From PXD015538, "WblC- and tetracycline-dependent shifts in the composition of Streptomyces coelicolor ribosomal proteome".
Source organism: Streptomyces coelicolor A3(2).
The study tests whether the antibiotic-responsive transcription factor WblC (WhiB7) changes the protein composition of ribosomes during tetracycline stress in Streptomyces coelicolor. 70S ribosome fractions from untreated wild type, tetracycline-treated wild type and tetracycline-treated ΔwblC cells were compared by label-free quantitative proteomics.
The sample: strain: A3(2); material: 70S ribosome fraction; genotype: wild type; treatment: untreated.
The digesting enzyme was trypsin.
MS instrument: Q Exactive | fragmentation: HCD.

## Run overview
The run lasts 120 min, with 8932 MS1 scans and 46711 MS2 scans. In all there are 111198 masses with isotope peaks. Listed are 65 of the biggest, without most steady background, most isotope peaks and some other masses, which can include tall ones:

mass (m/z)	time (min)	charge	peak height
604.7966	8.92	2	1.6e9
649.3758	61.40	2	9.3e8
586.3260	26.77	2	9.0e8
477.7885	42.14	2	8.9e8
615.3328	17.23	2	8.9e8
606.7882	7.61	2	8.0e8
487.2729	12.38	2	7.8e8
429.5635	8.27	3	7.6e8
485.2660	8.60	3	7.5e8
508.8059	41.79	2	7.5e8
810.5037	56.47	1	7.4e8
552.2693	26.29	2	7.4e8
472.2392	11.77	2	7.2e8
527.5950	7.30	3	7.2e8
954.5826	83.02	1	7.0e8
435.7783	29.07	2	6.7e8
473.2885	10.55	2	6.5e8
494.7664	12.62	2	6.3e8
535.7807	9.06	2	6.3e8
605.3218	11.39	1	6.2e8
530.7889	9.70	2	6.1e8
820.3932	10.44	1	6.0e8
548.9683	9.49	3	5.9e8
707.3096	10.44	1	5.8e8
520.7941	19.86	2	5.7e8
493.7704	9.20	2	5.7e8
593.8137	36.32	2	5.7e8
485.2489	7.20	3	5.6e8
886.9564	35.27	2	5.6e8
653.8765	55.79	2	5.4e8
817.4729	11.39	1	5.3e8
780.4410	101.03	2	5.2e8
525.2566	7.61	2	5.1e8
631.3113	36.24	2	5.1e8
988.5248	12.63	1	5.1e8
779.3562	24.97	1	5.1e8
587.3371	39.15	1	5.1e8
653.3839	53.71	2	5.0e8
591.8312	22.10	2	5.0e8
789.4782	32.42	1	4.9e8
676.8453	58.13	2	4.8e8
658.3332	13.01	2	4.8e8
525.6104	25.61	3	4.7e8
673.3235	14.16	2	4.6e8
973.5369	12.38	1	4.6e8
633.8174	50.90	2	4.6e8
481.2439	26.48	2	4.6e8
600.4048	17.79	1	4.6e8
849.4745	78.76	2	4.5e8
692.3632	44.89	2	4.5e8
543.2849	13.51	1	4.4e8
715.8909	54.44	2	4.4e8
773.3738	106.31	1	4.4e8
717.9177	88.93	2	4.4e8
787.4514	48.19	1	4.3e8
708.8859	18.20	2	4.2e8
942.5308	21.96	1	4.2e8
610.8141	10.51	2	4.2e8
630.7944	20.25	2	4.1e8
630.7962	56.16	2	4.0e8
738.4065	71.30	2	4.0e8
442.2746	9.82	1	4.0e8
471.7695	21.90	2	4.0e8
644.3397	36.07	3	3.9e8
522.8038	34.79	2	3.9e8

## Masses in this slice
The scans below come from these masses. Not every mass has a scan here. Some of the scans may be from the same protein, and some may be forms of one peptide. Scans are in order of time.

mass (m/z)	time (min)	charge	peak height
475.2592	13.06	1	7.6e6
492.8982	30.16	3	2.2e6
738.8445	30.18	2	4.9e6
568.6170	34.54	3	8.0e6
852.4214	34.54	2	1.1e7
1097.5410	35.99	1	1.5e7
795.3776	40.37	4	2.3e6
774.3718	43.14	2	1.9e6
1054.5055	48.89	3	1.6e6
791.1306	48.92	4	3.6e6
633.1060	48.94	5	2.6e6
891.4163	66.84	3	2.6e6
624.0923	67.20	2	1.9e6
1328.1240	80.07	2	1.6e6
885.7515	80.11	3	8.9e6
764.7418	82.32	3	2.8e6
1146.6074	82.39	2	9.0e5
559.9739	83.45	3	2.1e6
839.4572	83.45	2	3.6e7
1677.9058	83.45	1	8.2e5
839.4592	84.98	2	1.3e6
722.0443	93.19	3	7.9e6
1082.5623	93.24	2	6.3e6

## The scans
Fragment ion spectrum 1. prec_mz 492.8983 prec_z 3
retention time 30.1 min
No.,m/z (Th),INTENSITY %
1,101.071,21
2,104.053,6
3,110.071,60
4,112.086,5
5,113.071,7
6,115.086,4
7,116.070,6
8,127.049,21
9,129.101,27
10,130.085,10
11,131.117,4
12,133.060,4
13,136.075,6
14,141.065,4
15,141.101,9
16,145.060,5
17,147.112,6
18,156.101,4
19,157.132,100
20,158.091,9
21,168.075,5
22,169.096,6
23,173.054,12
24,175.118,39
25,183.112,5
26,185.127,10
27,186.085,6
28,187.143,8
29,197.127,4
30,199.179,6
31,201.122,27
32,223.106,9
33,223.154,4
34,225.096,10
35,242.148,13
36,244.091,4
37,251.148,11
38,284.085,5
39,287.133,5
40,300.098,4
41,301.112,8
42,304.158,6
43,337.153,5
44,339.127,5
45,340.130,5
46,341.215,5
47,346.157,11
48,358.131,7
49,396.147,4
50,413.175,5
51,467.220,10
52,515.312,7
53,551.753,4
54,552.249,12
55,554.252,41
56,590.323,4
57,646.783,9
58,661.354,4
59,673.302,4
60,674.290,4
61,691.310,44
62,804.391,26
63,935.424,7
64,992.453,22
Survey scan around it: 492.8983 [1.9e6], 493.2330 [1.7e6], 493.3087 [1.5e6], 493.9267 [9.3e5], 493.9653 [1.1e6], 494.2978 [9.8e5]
Best hit: AIGDQGMLHSYER
Reliability: 99%
Peak labels: y_1+ (175.12) | y_2+ (304.16) | y_3+ (467.22) | y_4+ (554.25) | y_5+ (691.31) | y_5++ (346.16) | y_6+ (804.39) | y_7+ (935.42) | y_8+ (992.45) | y_11++ (646.78) | b_2+ (185.13) | b_3+ (242.15) | y_1-NH3+ (158.09) | y_2-NH3+ (287.13) | y_5-NH3+ (674.29) | y_5-H2O++ (337.15) | y_9-H2O++ (551.75) | y_9-NH3++ (552.25) | a_2+ (157.13) | internal-GD-CO (145.06) | internal-GD (173.05) | internal-QG (186.09) | internal-LH-CO (223.15) | internal-HS (225.10) | internal-DQ (244.09) | internal-LH (251.15) | internal-GDQ (301.11) | internal-GDQG (358.13) | imm(Q) (101.07) | imm(M) (104.05) | imm(H) (110.07) | imm(R-NH3) (112.09) | imm(Y) (136.08)

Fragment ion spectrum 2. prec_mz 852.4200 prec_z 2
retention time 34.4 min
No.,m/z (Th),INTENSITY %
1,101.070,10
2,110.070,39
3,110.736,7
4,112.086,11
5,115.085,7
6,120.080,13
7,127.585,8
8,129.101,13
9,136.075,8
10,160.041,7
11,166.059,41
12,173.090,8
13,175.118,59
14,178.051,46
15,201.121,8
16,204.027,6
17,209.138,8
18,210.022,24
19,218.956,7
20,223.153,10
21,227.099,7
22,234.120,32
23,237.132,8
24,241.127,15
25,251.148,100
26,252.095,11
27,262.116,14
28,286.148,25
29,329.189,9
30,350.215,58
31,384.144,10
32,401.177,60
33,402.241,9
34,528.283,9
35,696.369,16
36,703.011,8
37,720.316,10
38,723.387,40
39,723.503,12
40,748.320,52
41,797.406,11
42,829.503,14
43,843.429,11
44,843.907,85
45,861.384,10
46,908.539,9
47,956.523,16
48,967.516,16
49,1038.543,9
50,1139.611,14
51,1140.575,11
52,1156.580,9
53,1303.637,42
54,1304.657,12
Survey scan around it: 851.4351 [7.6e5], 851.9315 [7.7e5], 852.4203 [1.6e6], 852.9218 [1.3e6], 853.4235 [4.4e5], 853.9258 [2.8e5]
Best hit: REDFAEIAQQNVQR
Reliability: 90%
Peak labels: y_1+ (175.12) | y_3+ (402.24) | y_7+ (843.43) | y_8+ (956.52) | y_10+ (1156.58) | b_2+ (286.15) | b_3+ (401.18) | b_6+ (748.32) | b_3-NH3+ (384.14) | prec-NH3++ (843.91) | imm(Q) (101.07) | imm(R-NH3) (112.09) | imm(F) (120.08)

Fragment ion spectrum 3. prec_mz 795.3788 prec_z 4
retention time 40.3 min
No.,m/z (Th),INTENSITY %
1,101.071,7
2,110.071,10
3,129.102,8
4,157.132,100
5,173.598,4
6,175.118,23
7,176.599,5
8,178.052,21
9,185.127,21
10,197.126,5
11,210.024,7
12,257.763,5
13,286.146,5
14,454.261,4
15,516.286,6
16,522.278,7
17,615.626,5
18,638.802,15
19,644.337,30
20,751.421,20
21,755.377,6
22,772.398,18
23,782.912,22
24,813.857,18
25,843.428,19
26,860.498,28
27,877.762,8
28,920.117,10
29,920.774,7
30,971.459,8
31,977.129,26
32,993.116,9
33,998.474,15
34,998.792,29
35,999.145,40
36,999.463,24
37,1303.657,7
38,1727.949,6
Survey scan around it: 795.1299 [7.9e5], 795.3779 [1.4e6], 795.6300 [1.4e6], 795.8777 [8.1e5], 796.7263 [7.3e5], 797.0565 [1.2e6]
Best hit: AIGDQGM[Oxidation]LHSYERREDFAEIAQQNVQR at M+1
Reliability: 85%
Also possible: anything else (15%)
Peak labels: y_1+ (175.12) | y_4+ (516.29) | y_5+ (644.34) | y_6+ (772.40) | y_7+ (843.43) | y_11+ (1303.66) | y_25+++ (998.47) | b_2+ (185.13) | y_2-NH3+ (286.15) | y_6-NH3+ (755.38) | a_2+ (157.13) | imm(Q) (101.07) | imm(H) (110.07)

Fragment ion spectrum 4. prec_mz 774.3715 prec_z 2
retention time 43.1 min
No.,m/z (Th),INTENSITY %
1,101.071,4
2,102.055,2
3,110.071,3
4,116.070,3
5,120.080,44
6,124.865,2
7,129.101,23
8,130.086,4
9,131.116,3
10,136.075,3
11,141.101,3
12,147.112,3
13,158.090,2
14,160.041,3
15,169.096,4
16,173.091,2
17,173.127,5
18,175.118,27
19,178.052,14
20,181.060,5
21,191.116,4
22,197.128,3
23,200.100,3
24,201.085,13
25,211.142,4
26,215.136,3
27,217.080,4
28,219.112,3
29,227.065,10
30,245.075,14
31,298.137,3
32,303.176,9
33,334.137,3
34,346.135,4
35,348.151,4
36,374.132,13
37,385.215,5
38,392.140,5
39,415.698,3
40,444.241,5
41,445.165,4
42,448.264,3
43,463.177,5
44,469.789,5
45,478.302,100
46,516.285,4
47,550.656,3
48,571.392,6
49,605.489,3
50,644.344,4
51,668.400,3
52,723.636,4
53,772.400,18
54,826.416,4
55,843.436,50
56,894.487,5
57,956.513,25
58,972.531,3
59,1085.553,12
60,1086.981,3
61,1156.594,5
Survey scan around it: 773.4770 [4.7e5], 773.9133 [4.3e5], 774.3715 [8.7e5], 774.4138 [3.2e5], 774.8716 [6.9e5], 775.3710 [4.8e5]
Against scan 2, this peptide measures about 156.10 Da lighter. Shared peaks include scan 2's y_1+, y_7+, y_8+ and y_10+. Moved by the same mass: scan 2's b_3+ to 245.08 (b_2+ here).
Best hit: EDFAEIAQQNVQR
Reliability: 99%
Peak labels: y_1+ (175.12) | y_2+ (303.18) | y_4+ (516.29) | y_5+ (644.34) | y_6+ (772.40) | y_7+ (843.44) | y_8+ (956.51) | y_9+ (1085.55) | y_10+ (1156.59) | b_2+ (245.08) | b_3+ (392.14) | b_4+ (463.18) | y_1-NH3+ (158.09) | y_3-NH3+ (385.22) | y_7-NH3+ (826.42) | b_2-H2O+ (227.07) | b_3-H2O+ (374.13) | b_4-H2O+ (445.17) | a_1+ (102.06) | a_2+ (217.08) | internal-AE-CO (173.09) | internal-FA-CO (191.12) | internal-AQ (200.10) | internal-AE (201.09) | internal-FA (219.11) | internal-DFA (334.14) | internal-FAE (348.15) | imm(Q) (101.07) | imm(F) (120.08)

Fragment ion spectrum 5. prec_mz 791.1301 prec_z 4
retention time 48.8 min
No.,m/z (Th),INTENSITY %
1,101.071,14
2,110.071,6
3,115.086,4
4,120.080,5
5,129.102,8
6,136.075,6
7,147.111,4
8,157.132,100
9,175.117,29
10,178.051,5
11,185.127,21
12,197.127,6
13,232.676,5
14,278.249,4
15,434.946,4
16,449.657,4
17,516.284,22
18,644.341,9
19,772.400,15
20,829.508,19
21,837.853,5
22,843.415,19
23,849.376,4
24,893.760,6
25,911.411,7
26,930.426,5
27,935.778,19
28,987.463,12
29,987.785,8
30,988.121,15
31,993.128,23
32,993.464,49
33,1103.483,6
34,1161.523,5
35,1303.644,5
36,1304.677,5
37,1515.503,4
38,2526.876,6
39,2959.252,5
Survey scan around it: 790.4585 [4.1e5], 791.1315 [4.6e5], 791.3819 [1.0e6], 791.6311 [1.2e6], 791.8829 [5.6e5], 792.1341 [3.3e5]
Against scan 4, the neutral mass is about 1613.76 Da heavier. The peaks in common include that scan's y_1+, y_4+, y_5+ and y_6+.
Best hit: AIGDQGMLHSYERREDFAEIAQQNVQR
Reliability: 90%
Peak labels: y_1+ (175.12) | y_4+ (516.28) | y_5+ (644.34) | y_6+ (772.40) | y_23+++ (935.78) | y_25+++ (993.13) | b_2+ (185.13) | b_19++ (1103.48) | y_14-H2O++ (843.42) | a_2+ (157.13) | imm(Q) (101.07) | imm(H) (110.07) | imm(F) (120.08) | imm(Y) (136.08) | y_25+++ M+1 (993.46)

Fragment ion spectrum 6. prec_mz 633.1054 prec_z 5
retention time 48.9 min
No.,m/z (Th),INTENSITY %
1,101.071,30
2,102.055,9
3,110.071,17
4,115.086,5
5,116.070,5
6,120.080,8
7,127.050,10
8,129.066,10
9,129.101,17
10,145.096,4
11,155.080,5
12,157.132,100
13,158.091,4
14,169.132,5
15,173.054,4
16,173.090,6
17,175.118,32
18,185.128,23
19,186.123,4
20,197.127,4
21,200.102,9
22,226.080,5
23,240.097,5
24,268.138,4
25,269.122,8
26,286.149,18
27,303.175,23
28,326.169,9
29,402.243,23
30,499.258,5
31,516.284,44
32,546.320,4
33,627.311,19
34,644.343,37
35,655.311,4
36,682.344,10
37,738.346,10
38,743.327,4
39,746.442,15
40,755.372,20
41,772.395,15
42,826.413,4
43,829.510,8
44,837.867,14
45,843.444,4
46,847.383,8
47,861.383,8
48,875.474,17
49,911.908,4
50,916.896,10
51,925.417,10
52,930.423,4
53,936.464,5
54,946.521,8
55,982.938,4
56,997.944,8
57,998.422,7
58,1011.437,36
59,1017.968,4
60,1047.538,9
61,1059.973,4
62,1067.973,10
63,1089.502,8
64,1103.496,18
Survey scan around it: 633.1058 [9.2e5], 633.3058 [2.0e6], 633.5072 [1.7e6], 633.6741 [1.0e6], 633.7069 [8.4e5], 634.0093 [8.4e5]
Same neutral mass as scan 5, at another charge and at about the same time. Recurring here: that scan's b_2+, b_19++, y_1+, y_4+, y_5+ and y_6+.
Best hit: AIGDQGMLHSYERREDFAEIAQQNVQR
Reliability: 90%
Peak labels: y_1+ (175.12) | y_2+ (303.18) | y_3+ (402.24) | y_4+ (516.28) | y_5+ (644.34) | y_6+ (772.40) | y_7+ (843.44) | b_2+ (185.13) | b_19++ (1103.50) | y_1-NH3+ (158.09) | y_2-NH3+ (286.15) | y_4-NH3+ (499.26) | y_5-NH3+ (627.31) | y_6-NH3+ (755.37) | y_7-NH3+ (826.41) | a_2+ (157.13) | internal-GD (173.05) | internal-AQ (200.10) | imm(Q) (101.07) | imm(E) (102.06) | imm(H) (110.07) | imm(F) (120.08)

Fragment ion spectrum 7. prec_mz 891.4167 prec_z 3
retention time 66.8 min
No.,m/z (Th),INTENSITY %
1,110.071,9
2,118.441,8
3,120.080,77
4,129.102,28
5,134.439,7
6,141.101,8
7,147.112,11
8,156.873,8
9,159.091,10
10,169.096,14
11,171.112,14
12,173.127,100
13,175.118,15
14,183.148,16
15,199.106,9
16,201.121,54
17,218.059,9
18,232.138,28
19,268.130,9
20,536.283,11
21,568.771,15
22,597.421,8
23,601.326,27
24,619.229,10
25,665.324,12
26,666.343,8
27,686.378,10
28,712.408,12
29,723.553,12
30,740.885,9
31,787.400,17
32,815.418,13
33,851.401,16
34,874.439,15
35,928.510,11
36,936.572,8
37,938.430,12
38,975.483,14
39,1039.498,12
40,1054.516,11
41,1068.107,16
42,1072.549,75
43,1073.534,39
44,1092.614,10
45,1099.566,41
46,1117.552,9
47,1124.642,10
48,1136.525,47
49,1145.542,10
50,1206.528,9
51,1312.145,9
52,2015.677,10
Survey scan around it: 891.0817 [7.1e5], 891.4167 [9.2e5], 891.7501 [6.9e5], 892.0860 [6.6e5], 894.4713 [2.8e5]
Best hit: TVESIREIGC[Carbamidomethyl]FNEPTSWETM[Oxidation]IR at M+1
Reliability: 95%
Peak labels: y_1+ (175.12) | y_4+ (536.28) | y_5+ (665.32) | y_6+ (851.40) | y_7+ (938.43) | y_9+ (1136.53) | y_9++ (568.77) | b_2+ (201.12) | b_6+ (686.38) | b_7+ (815.42) | b_8+ (928.51) | b_10+ (1145.54) | y_5-CH4SO+ (601.33) | y_6-CH4SO+ (787.40) | y_7-CH4SO+ (874.44) | y_8-CH4SO+ (975.48) | a_2+ (173.13) | a_10+ (1117.55) | internal-IG (171.11) | internal-PT (199.11) | internal-GC[Carbamidomethyl] (218.06) | imm(F) (120.08) | imm(W) (159.09)

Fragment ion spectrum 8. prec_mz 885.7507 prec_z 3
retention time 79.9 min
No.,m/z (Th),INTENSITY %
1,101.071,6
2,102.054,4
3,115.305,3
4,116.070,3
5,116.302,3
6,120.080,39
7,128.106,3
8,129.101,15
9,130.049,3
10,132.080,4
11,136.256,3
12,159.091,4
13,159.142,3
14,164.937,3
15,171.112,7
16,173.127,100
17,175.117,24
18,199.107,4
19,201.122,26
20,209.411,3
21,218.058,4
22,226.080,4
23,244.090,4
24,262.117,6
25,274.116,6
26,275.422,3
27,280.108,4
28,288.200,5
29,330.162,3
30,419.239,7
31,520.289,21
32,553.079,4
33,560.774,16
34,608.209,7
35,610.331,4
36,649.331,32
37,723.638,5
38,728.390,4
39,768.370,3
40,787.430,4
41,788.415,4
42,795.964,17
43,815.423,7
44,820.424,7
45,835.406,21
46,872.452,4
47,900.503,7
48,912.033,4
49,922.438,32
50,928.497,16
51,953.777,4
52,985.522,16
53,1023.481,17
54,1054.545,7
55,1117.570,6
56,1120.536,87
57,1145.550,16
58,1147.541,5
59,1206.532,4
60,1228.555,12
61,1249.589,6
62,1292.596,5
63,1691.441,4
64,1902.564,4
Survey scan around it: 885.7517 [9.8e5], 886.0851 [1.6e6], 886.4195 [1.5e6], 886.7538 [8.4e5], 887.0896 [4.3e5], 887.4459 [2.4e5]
Best hit: TVESIREIGC[Carbamidomethyl]FNEPTSWETMIR
Reliability: 99%
Peak labels: y_1+ (175.12) | y_2+ (288.20) | y_3+ (419.24) | y_4+ (520.29) | y_5+ (649.33) | y_6+ (835.41) | y_7+ (922.44) | y_8+ (1023.48) | y_9+ (1120.54) | y_9++ (560.77) | y_10+ (1249.59) | b_2+ (201.12) | b_3+ (330.16) | b_7+ (815.42) | b_8+ (928.50) | b_9+ (985.52) | b_10+ (1145.55) | a_2+ (173.13) | a_8+ (900.50) | internal-IG (171.11) | internal-PT (199.11) | internal-GC[Carbamidomethyl] (218.06) | internal-NE-H2O (226.08) | internal-NE (244.09) | internal-FN (262.12) | internal-SW (274.12) | imm(E) (102.05) | imm(F) (120.08) | imm(W) (159.09)

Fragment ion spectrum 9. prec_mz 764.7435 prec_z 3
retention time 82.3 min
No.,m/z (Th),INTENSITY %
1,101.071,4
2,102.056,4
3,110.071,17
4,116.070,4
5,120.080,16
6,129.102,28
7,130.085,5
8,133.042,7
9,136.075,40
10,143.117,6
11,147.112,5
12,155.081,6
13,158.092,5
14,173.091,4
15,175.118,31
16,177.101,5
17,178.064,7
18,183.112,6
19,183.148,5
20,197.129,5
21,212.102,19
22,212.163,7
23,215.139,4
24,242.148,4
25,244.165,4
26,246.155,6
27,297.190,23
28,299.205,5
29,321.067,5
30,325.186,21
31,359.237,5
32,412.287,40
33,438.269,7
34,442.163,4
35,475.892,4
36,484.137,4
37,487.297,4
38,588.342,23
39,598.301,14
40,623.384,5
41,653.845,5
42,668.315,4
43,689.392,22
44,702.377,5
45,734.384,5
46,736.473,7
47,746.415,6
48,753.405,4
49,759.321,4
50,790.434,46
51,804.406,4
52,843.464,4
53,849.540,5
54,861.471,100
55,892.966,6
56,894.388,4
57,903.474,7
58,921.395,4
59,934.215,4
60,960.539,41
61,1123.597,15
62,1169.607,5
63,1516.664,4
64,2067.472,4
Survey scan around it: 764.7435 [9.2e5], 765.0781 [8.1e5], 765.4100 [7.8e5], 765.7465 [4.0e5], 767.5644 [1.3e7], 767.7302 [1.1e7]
Best hit: KALVPGGILC[Carbamidomethyl]C[Carbamidomethyl]YVATTTQLAR
Reliability: 99%
Peak labels: y_1+ (175.12) | y_2+ (246.16) | y_3+ (359.24) | y_4+ (487.30) | y_5+ (588.34) | y_6+ (689.39) | y_7+ (790.43) | y_8+ (861.47) | y_9+ (960.54) | y_10+ (1123.60) | b_4+ (412.29) | b_7+ (623.38) | b_8+ (736.47) | b_9+ (849.54) | b_11+ (1169.61) | b_17++ (903.47) | y_1-NH3+ (158.09) | y_8-H2O+ (843.46) | b_2-NH3+ (183.11) | internal-PG (155.08) | internal-AT (173.09) | internal-VP (197.13) | internal-PGG (212.10) | internal-QL (242.15) | internal-C[Carbamidomethyl]C[Carbamidomethyl] (321.07) | internal-PGGI (325.19) | internal-PGGIL (438.27) | internal-PGGILC[Carbamidomethyl] (598.30) | imm(Q) (101.07) | imm(C(cam)) (133.04) | imm(Y) (136.08)

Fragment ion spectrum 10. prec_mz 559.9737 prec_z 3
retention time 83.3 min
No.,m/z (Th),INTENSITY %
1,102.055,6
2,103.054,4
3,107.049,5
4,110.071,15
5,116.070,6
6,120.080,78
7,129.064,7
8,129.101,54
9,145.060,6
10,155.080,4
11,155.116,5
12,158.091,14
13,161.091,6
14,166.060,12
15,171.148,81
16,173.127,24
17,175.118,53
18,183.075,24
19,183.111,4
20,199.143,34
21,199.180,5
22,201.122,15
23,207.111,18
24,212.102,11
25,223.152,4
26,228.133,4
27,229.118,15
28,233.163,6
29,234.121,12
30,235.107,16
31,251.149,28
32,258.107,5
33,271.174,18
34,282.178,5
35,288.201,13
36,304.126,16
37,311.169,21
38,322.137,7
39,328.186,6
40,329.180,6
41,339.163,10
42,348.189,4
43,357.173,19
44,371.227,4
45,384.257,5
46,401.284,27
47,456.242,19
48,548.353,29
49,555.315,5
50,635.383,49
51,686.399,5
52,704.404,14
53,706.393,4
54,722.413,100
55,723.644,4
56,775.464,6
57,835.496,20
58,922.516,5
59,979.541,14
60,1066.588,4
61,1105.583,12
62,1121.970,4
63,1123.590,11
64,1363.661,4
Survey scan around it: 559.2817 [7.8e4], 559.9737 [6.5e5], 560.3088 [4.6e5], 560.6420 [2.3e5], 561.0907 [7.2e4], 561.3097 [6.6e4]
Best hit: VVEAGVGSGSLSSFLLR
Reliability: 99%
Peak labels: y_1+ (175.12) | y_2+ (288.20) | y_3+ (401.28) | y_4+ (548.35) | y_5+ (635.38) | y_6+ (722.41) | y_7+ (835.50) | y_9+ (979.54) | y_10+ (1066.59) | b_2+ (199.14) | b_3+ (328.19) | b_5+ (456.24) | b_6+ (555.32) | y_1-NH3+ (158.09) | y_2-NH3+ (271.17) | y_3-NH3+ (384.26) | y_6-H2O+ (704.40) | y_11-H2O+ (1105.58) | a_2+ (171.15) | internal-AG (129.06) | internal-GS (145.06) | internal-SL-CO (173.13) | internal-SL-H2O (183.11) | internal-SL (201.12) | internal-SF-CO (207.11) | internal-AGV (228.13) | internal-VE (229.12) | internal-SF (235.11) | internal-EAG (258.11) | internal-SSF-H2O (304.13) | internal-SSF (322.14) | internal-SFL (348.19) | internal-VEAG (357.17) | imm(E) (102.06) | imm(F) (120.08)

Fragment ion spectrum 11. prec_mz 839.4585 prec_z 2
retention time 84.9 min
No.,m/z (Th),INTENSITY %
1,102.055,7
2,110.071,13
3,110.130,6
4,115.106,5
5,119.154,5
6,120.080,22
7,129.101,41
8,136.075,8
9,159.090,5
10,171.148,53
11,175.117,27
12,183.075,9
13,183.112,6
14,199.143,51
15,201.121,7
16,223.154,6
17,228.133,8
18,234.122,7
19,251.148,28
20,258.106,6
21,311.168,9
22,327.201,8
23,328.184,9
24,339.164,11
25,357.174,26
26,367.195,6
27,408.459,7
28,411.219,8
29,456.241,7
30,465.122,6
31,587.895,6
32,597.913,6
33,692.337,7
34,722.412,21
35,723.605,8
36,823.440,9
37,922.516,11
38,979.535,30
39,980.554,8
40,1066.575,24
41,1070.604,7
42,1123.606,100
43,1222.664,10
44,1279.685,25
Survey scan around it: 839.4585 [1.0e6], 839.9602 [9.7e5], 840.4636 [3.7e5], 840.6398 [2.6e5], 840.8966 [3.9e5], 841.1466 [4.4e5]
The same neutral mass as scan 10, at another charge, but 2 min later. Shared peaks include that scan's b_2+, b_3+, b_5+, y_1+, y_6+, y_9+ and y_10+.
Best hit: VVEAGVGSGSLSSFLLR
Reliability: 99%
Peak labels: y_1+ (175.12) | y_6+ (722.41) | y_8+ (922.52) | y_9+ (979.54) | y_10+ (1066.58) | y_11+ (1123.61) | y_12+ (1222.66) | y_13+ (1279.69) | b_2+ (199.14) | b_3+ (328.18) | b_5+ (456.24) | a_2+ (171.15) | internal-SL-H2O (183.11) | internal-SL (201.12) | internal-AGV (228.13) | internal-EAG (258.11) | internal-VEAG (357.17) | imm(E) (102.06) | imm(F) (120.08)

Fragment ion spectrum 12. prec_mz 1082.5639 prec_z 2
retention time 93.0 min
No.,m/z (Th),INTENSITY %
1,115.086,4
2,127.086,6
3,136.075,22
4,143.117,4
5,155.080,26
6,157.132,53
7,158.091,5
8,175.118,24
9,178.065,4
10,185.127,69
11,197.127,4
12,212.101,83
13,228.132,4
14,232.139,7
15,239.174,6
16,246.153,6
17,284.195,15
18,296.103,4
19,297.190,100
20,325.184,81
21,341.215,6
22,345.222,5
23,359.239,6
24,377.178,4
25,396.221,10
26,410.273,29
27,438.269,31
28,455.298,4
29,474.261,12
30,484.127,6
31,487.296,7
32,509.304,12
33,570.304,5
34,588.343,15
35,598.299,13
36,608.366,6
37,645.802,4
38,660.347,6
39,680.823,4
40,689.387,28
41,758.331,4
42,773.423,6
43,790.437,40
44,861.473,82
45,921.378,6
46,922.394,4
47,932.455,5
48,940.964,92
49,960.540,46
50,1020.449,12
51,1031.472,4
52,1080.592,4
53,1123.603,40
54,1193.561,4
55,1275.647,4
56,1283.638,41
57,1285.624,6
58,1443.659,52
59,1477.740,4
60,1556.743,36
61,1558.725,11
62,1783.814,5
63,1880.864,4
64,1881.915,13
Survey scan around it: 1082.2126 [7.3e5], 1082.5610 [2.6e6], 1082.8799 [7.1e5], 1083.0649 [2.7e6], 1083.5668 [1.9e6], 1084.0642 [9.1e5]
Relative to scan 9, the neutral mass is about 128.10 Da lighter. Shared peaks include scan 9's y_3+, y_4+, y_5+, y_6+, y_7+, y_8+, y_9+ and y_10+. Moved by the same mass: scan 9's b_4+ to 284.20 (b_3+ here).
Best hit: ALVPGGILC[Carbamidomethyl]C[Carbamidomethyl]YVATTTQLAR
Reliability: 99%
Peak labels: y_1+ (175.12) | y_2+ (246.15) | y_3+ (359.24) | y_4+ (487.30) | y_5+ (588.34) | y_6+ (689.39) | y_7+ (790.44) | y_8+ (861.47) | y_9+ (960.54) | y_10+ (1123.60) | y_11+ (1283.64) | y_12+ (1443.66) | y_13+ (1556.74) | y_17++ (940.96) | b_2+ (185.13) | b_3+ (284.20) | b_5+ (438.27) | y_1-NH3+ (158.09) | y_17-NH3++ (932.46) | b_12-H2O+ (1285.62) | a_2+ (157.13) | a_5+ (410.27) | internal-PG-CO (127.09) | internal-PG (155.08) | internal-VP (197.13) | internal-PGG (212.10) | internal-GGI (228.13) | internal-PGGI (325.18) | internal-GGIL (341.22) | internal-C[Carbamidomethyl]C[Carbamidomethyl]Y (484.13) | internal-PGGILC[Carbamidomethyl] (598.30) | imm(Y) (136.08)

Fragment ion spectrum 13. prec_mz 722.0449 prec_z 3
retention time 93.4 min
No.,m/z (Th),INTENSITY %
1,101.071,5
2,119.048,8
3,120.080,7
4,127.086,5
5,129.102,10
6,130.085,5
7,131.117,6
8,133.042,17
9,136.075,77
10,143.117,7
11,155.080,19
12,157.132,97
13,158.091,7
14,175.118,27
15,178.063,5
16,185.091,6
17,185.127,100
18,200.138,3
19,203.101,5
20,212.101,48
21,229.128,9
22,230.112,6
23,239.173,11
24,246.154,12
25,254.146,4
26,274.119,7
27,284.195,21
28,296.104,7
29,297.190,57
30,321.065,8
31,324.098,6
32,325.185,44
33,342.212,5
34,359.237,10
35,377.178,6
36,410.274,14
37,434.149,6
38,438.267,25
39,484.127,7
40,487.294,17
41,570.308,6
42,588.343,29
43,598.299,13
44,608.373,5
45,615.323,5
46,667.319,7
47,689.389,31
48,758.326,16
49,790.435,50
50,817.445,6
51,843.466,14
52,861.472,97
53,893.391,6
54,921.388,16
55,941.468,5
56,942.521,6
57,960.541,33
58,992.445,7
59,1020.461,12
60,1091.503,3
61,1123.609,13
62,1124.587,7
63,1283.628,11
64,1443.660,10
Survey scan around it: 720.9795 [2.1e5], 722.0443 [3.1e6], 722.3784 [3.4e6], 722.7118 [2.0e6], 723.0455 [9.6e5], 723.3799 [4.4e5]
Same neutral mass as scan 12, at another charge and at about the same time. The peaks in common include that scan's y_5+, y_6+, y_7+, y_8+, y_9+, y_10+, y_11+ and y_12+.
Best hit: ALVPGGILC[Carbamidomethyl]C[Carbamidomethyl]YVATTTQLAR
Reliability: 99%
Peak labels: y_1+ (175.12) | y_2+ (246.15) | y_3+ (359.24) | y_4+ (487.29) | y_5+ (588.34) | y_6+ (689.39) | y_7+ (790.44) | y_8+ (861.47) | y_9+ (960.54) | y_10+ (1123.61) | y_11+ (1283.63) | y_12+ (1443.66) | b_2+ (185.13) | b_3+ (284.20) | b_5+ (438.27) | b_7+ (608.37) | y_1-NH3+ (158.09) | y_2-NH3+ (229.13) | y_3-NH3+ (342.21) | y_8-H2O+ (843.47) | y_9-H2O+ (942.52) | a_2+ (157.13) | a_5+ (410.27) | internal-PG-CO (127.09) | internal-PG (155.08) | internal-TT-H2O (185.09) | internal-TT (203.10) | internal-PGG (212.10) | internal-TQ (230.11) | internal-VPG (254.15) | internal-LC[Carbamidomethyl] (274.12) | internal-C[Carbamidomethyl]Y-CO (296.10) | internal-C[Carbamidomethyl]C[Carbamidomethyl] (321.07) | internal-C[Carbamidomethyl]Y (324.10) | internal-PGGI (325.19) | internal-LC[Carbamidomethyl]C[Carbamidomethyl] (434.15) | internal-C[Carbamidomethyl]C[Carbamidomethyl]Y (484.13) | internal-PGGILC[Carbamidomethyl] (598.30) | imm(Q) (101.07) | imm(C(cam)) (133.04) | imm(Y) (136.08)

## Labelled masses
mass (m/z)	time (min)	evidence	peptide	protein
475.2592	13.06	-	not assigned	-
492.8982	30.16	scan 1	AIGDQGMLHSYER	tRNA (adenine(58)-N(1))-methyltransferase TrmI (Q9RJ57)
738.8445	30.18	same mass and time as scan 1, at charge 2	AIGDQGMLHSYER	tRNA (adenine(58)-N(1))-methyltransferase TrmI (Q9RJ57)
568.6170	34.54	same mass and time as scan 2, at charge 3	REDFAEIAQQNVQR	tRNA (adenine(58)-N(1))-methyltransferase TrmI (Q9RJ57)
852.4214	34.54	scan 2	REDFAEIAQQNVQR	tRNA (adenine(58)-N(1))-methyltransferase TrmI (Q9RJ57)
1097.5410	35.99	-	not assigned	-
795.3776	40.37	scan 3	AIGDQGM[Oxidation]LHSYERREDFAEIAQQNVQR at M+1	tRNA (adenine(58)-N(1))-methyltransferase TrmI (Q9RJ57)
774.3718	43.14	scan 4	EDFAEIAQQNVQR	tRNA (adenine(58)-N(1))-methyltransferase TrmI (Q9RJ57)
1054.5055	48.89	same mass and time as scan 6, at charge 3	AIGDQGMLHSYERREDFAEIAQQNVQR	tRNA (adenine(58)-N(1))-methyltransferase TrmI (Q9RJ57)
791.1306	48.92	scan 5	AIGDQGMLHSYERREDFAEIAQQNVQR	tRNA (adenine(58)-N(1))-methyltransferase TrmI (Q9RJ57)
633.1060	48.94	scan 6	AIGDQGMLHSYERREDFAEIAQQNVQR	tRNA (adenine(58)-N(1))-methyltransferase TrmI (Q9RJ57)
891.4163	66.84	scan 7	TVESIREIGC[Carbamidomethyl]FNEPTSWETM[Oxidation]IR at M+1	tRNA (adenine(58)-N(1))-methyltransferase TrmI (Q9RJ57)
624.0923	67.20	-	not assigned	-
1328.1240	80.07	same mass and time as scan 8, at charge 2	TVESIREIGC[Carbamidomethyl]FNEPTSWETMIR	tRNA (adenine(58)-N(1))-methyltransferase TrmI (Q9RJ57)
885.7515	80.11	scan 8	TVESIREIGC[Carbamidomethyl]FNEPTSWETMIR	tRNA (adenine(58)-N(1))-methyltransferase TrmI (Q9RJ57)
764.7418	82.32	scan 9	KALVPGGILC[Carbamidomethyl]C[Carbamidomethyl]YVATTTQLAR	tRNA (adenine(58)-N(1))-methyltransferase TrmI (Q9RJ57)
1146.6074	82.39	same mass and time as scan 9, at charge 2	KALVPGGILC[Carbamidomethyl]C[Carbamidomethyl]YVATTTQLAR	tRNA (adenine(58)-N(1))-methyltransferase TrmI (Q9RJ57)
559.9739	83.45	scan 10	VVEAGVGSGSLSSFLLR	tRNA (adenine(58)-N(1))-methyltransferase TrmI (Q9RJ57)
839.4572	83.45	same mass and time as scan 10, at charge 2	VVEAGVGSGSLSSFLLR	tRNA (adenine(58)-N(1))-methyltransferase TrmI (Q9RJ57)
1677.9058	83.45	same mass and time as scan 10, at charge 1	VVEAGVGSGSLSSFLLR	tRNA (adenine(58)-N(1))-methyltransferase TrmI (Q9RJ57)
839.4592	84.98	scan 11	VVEAGVGSGSLSSFLLR	tRNA (adenine(58)-N(1))-methyltransferase TrmI (Q9RJ57)
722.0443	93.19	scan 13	ALVPGGILC[Carbamidomethyl]C[Carbamidomethyl]YVATTTQLAR	tRNA (adenine(58)-N(1))-methyltransferase TrmI (Q9RJ57)
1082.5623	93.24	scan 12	ALVPGGILC[Carbamidomethyl]C[Carbamidomethyl]YVATTTQLAR	tRNA (adenine(58)-N(1))-methyltransferase TrmI (Q9RJ57)

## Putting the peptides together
- Scans 1, 2, 3, 4, 5, 6, 7, 8, 9, 10, 11, 12 and 13: 8 peptides of tRNA (adenine(58)-N(1))-methyltransferase TrmI (SCO1651, Q9RJ57). These scans cover residues 110-153 and 197-239 of its 300 residues.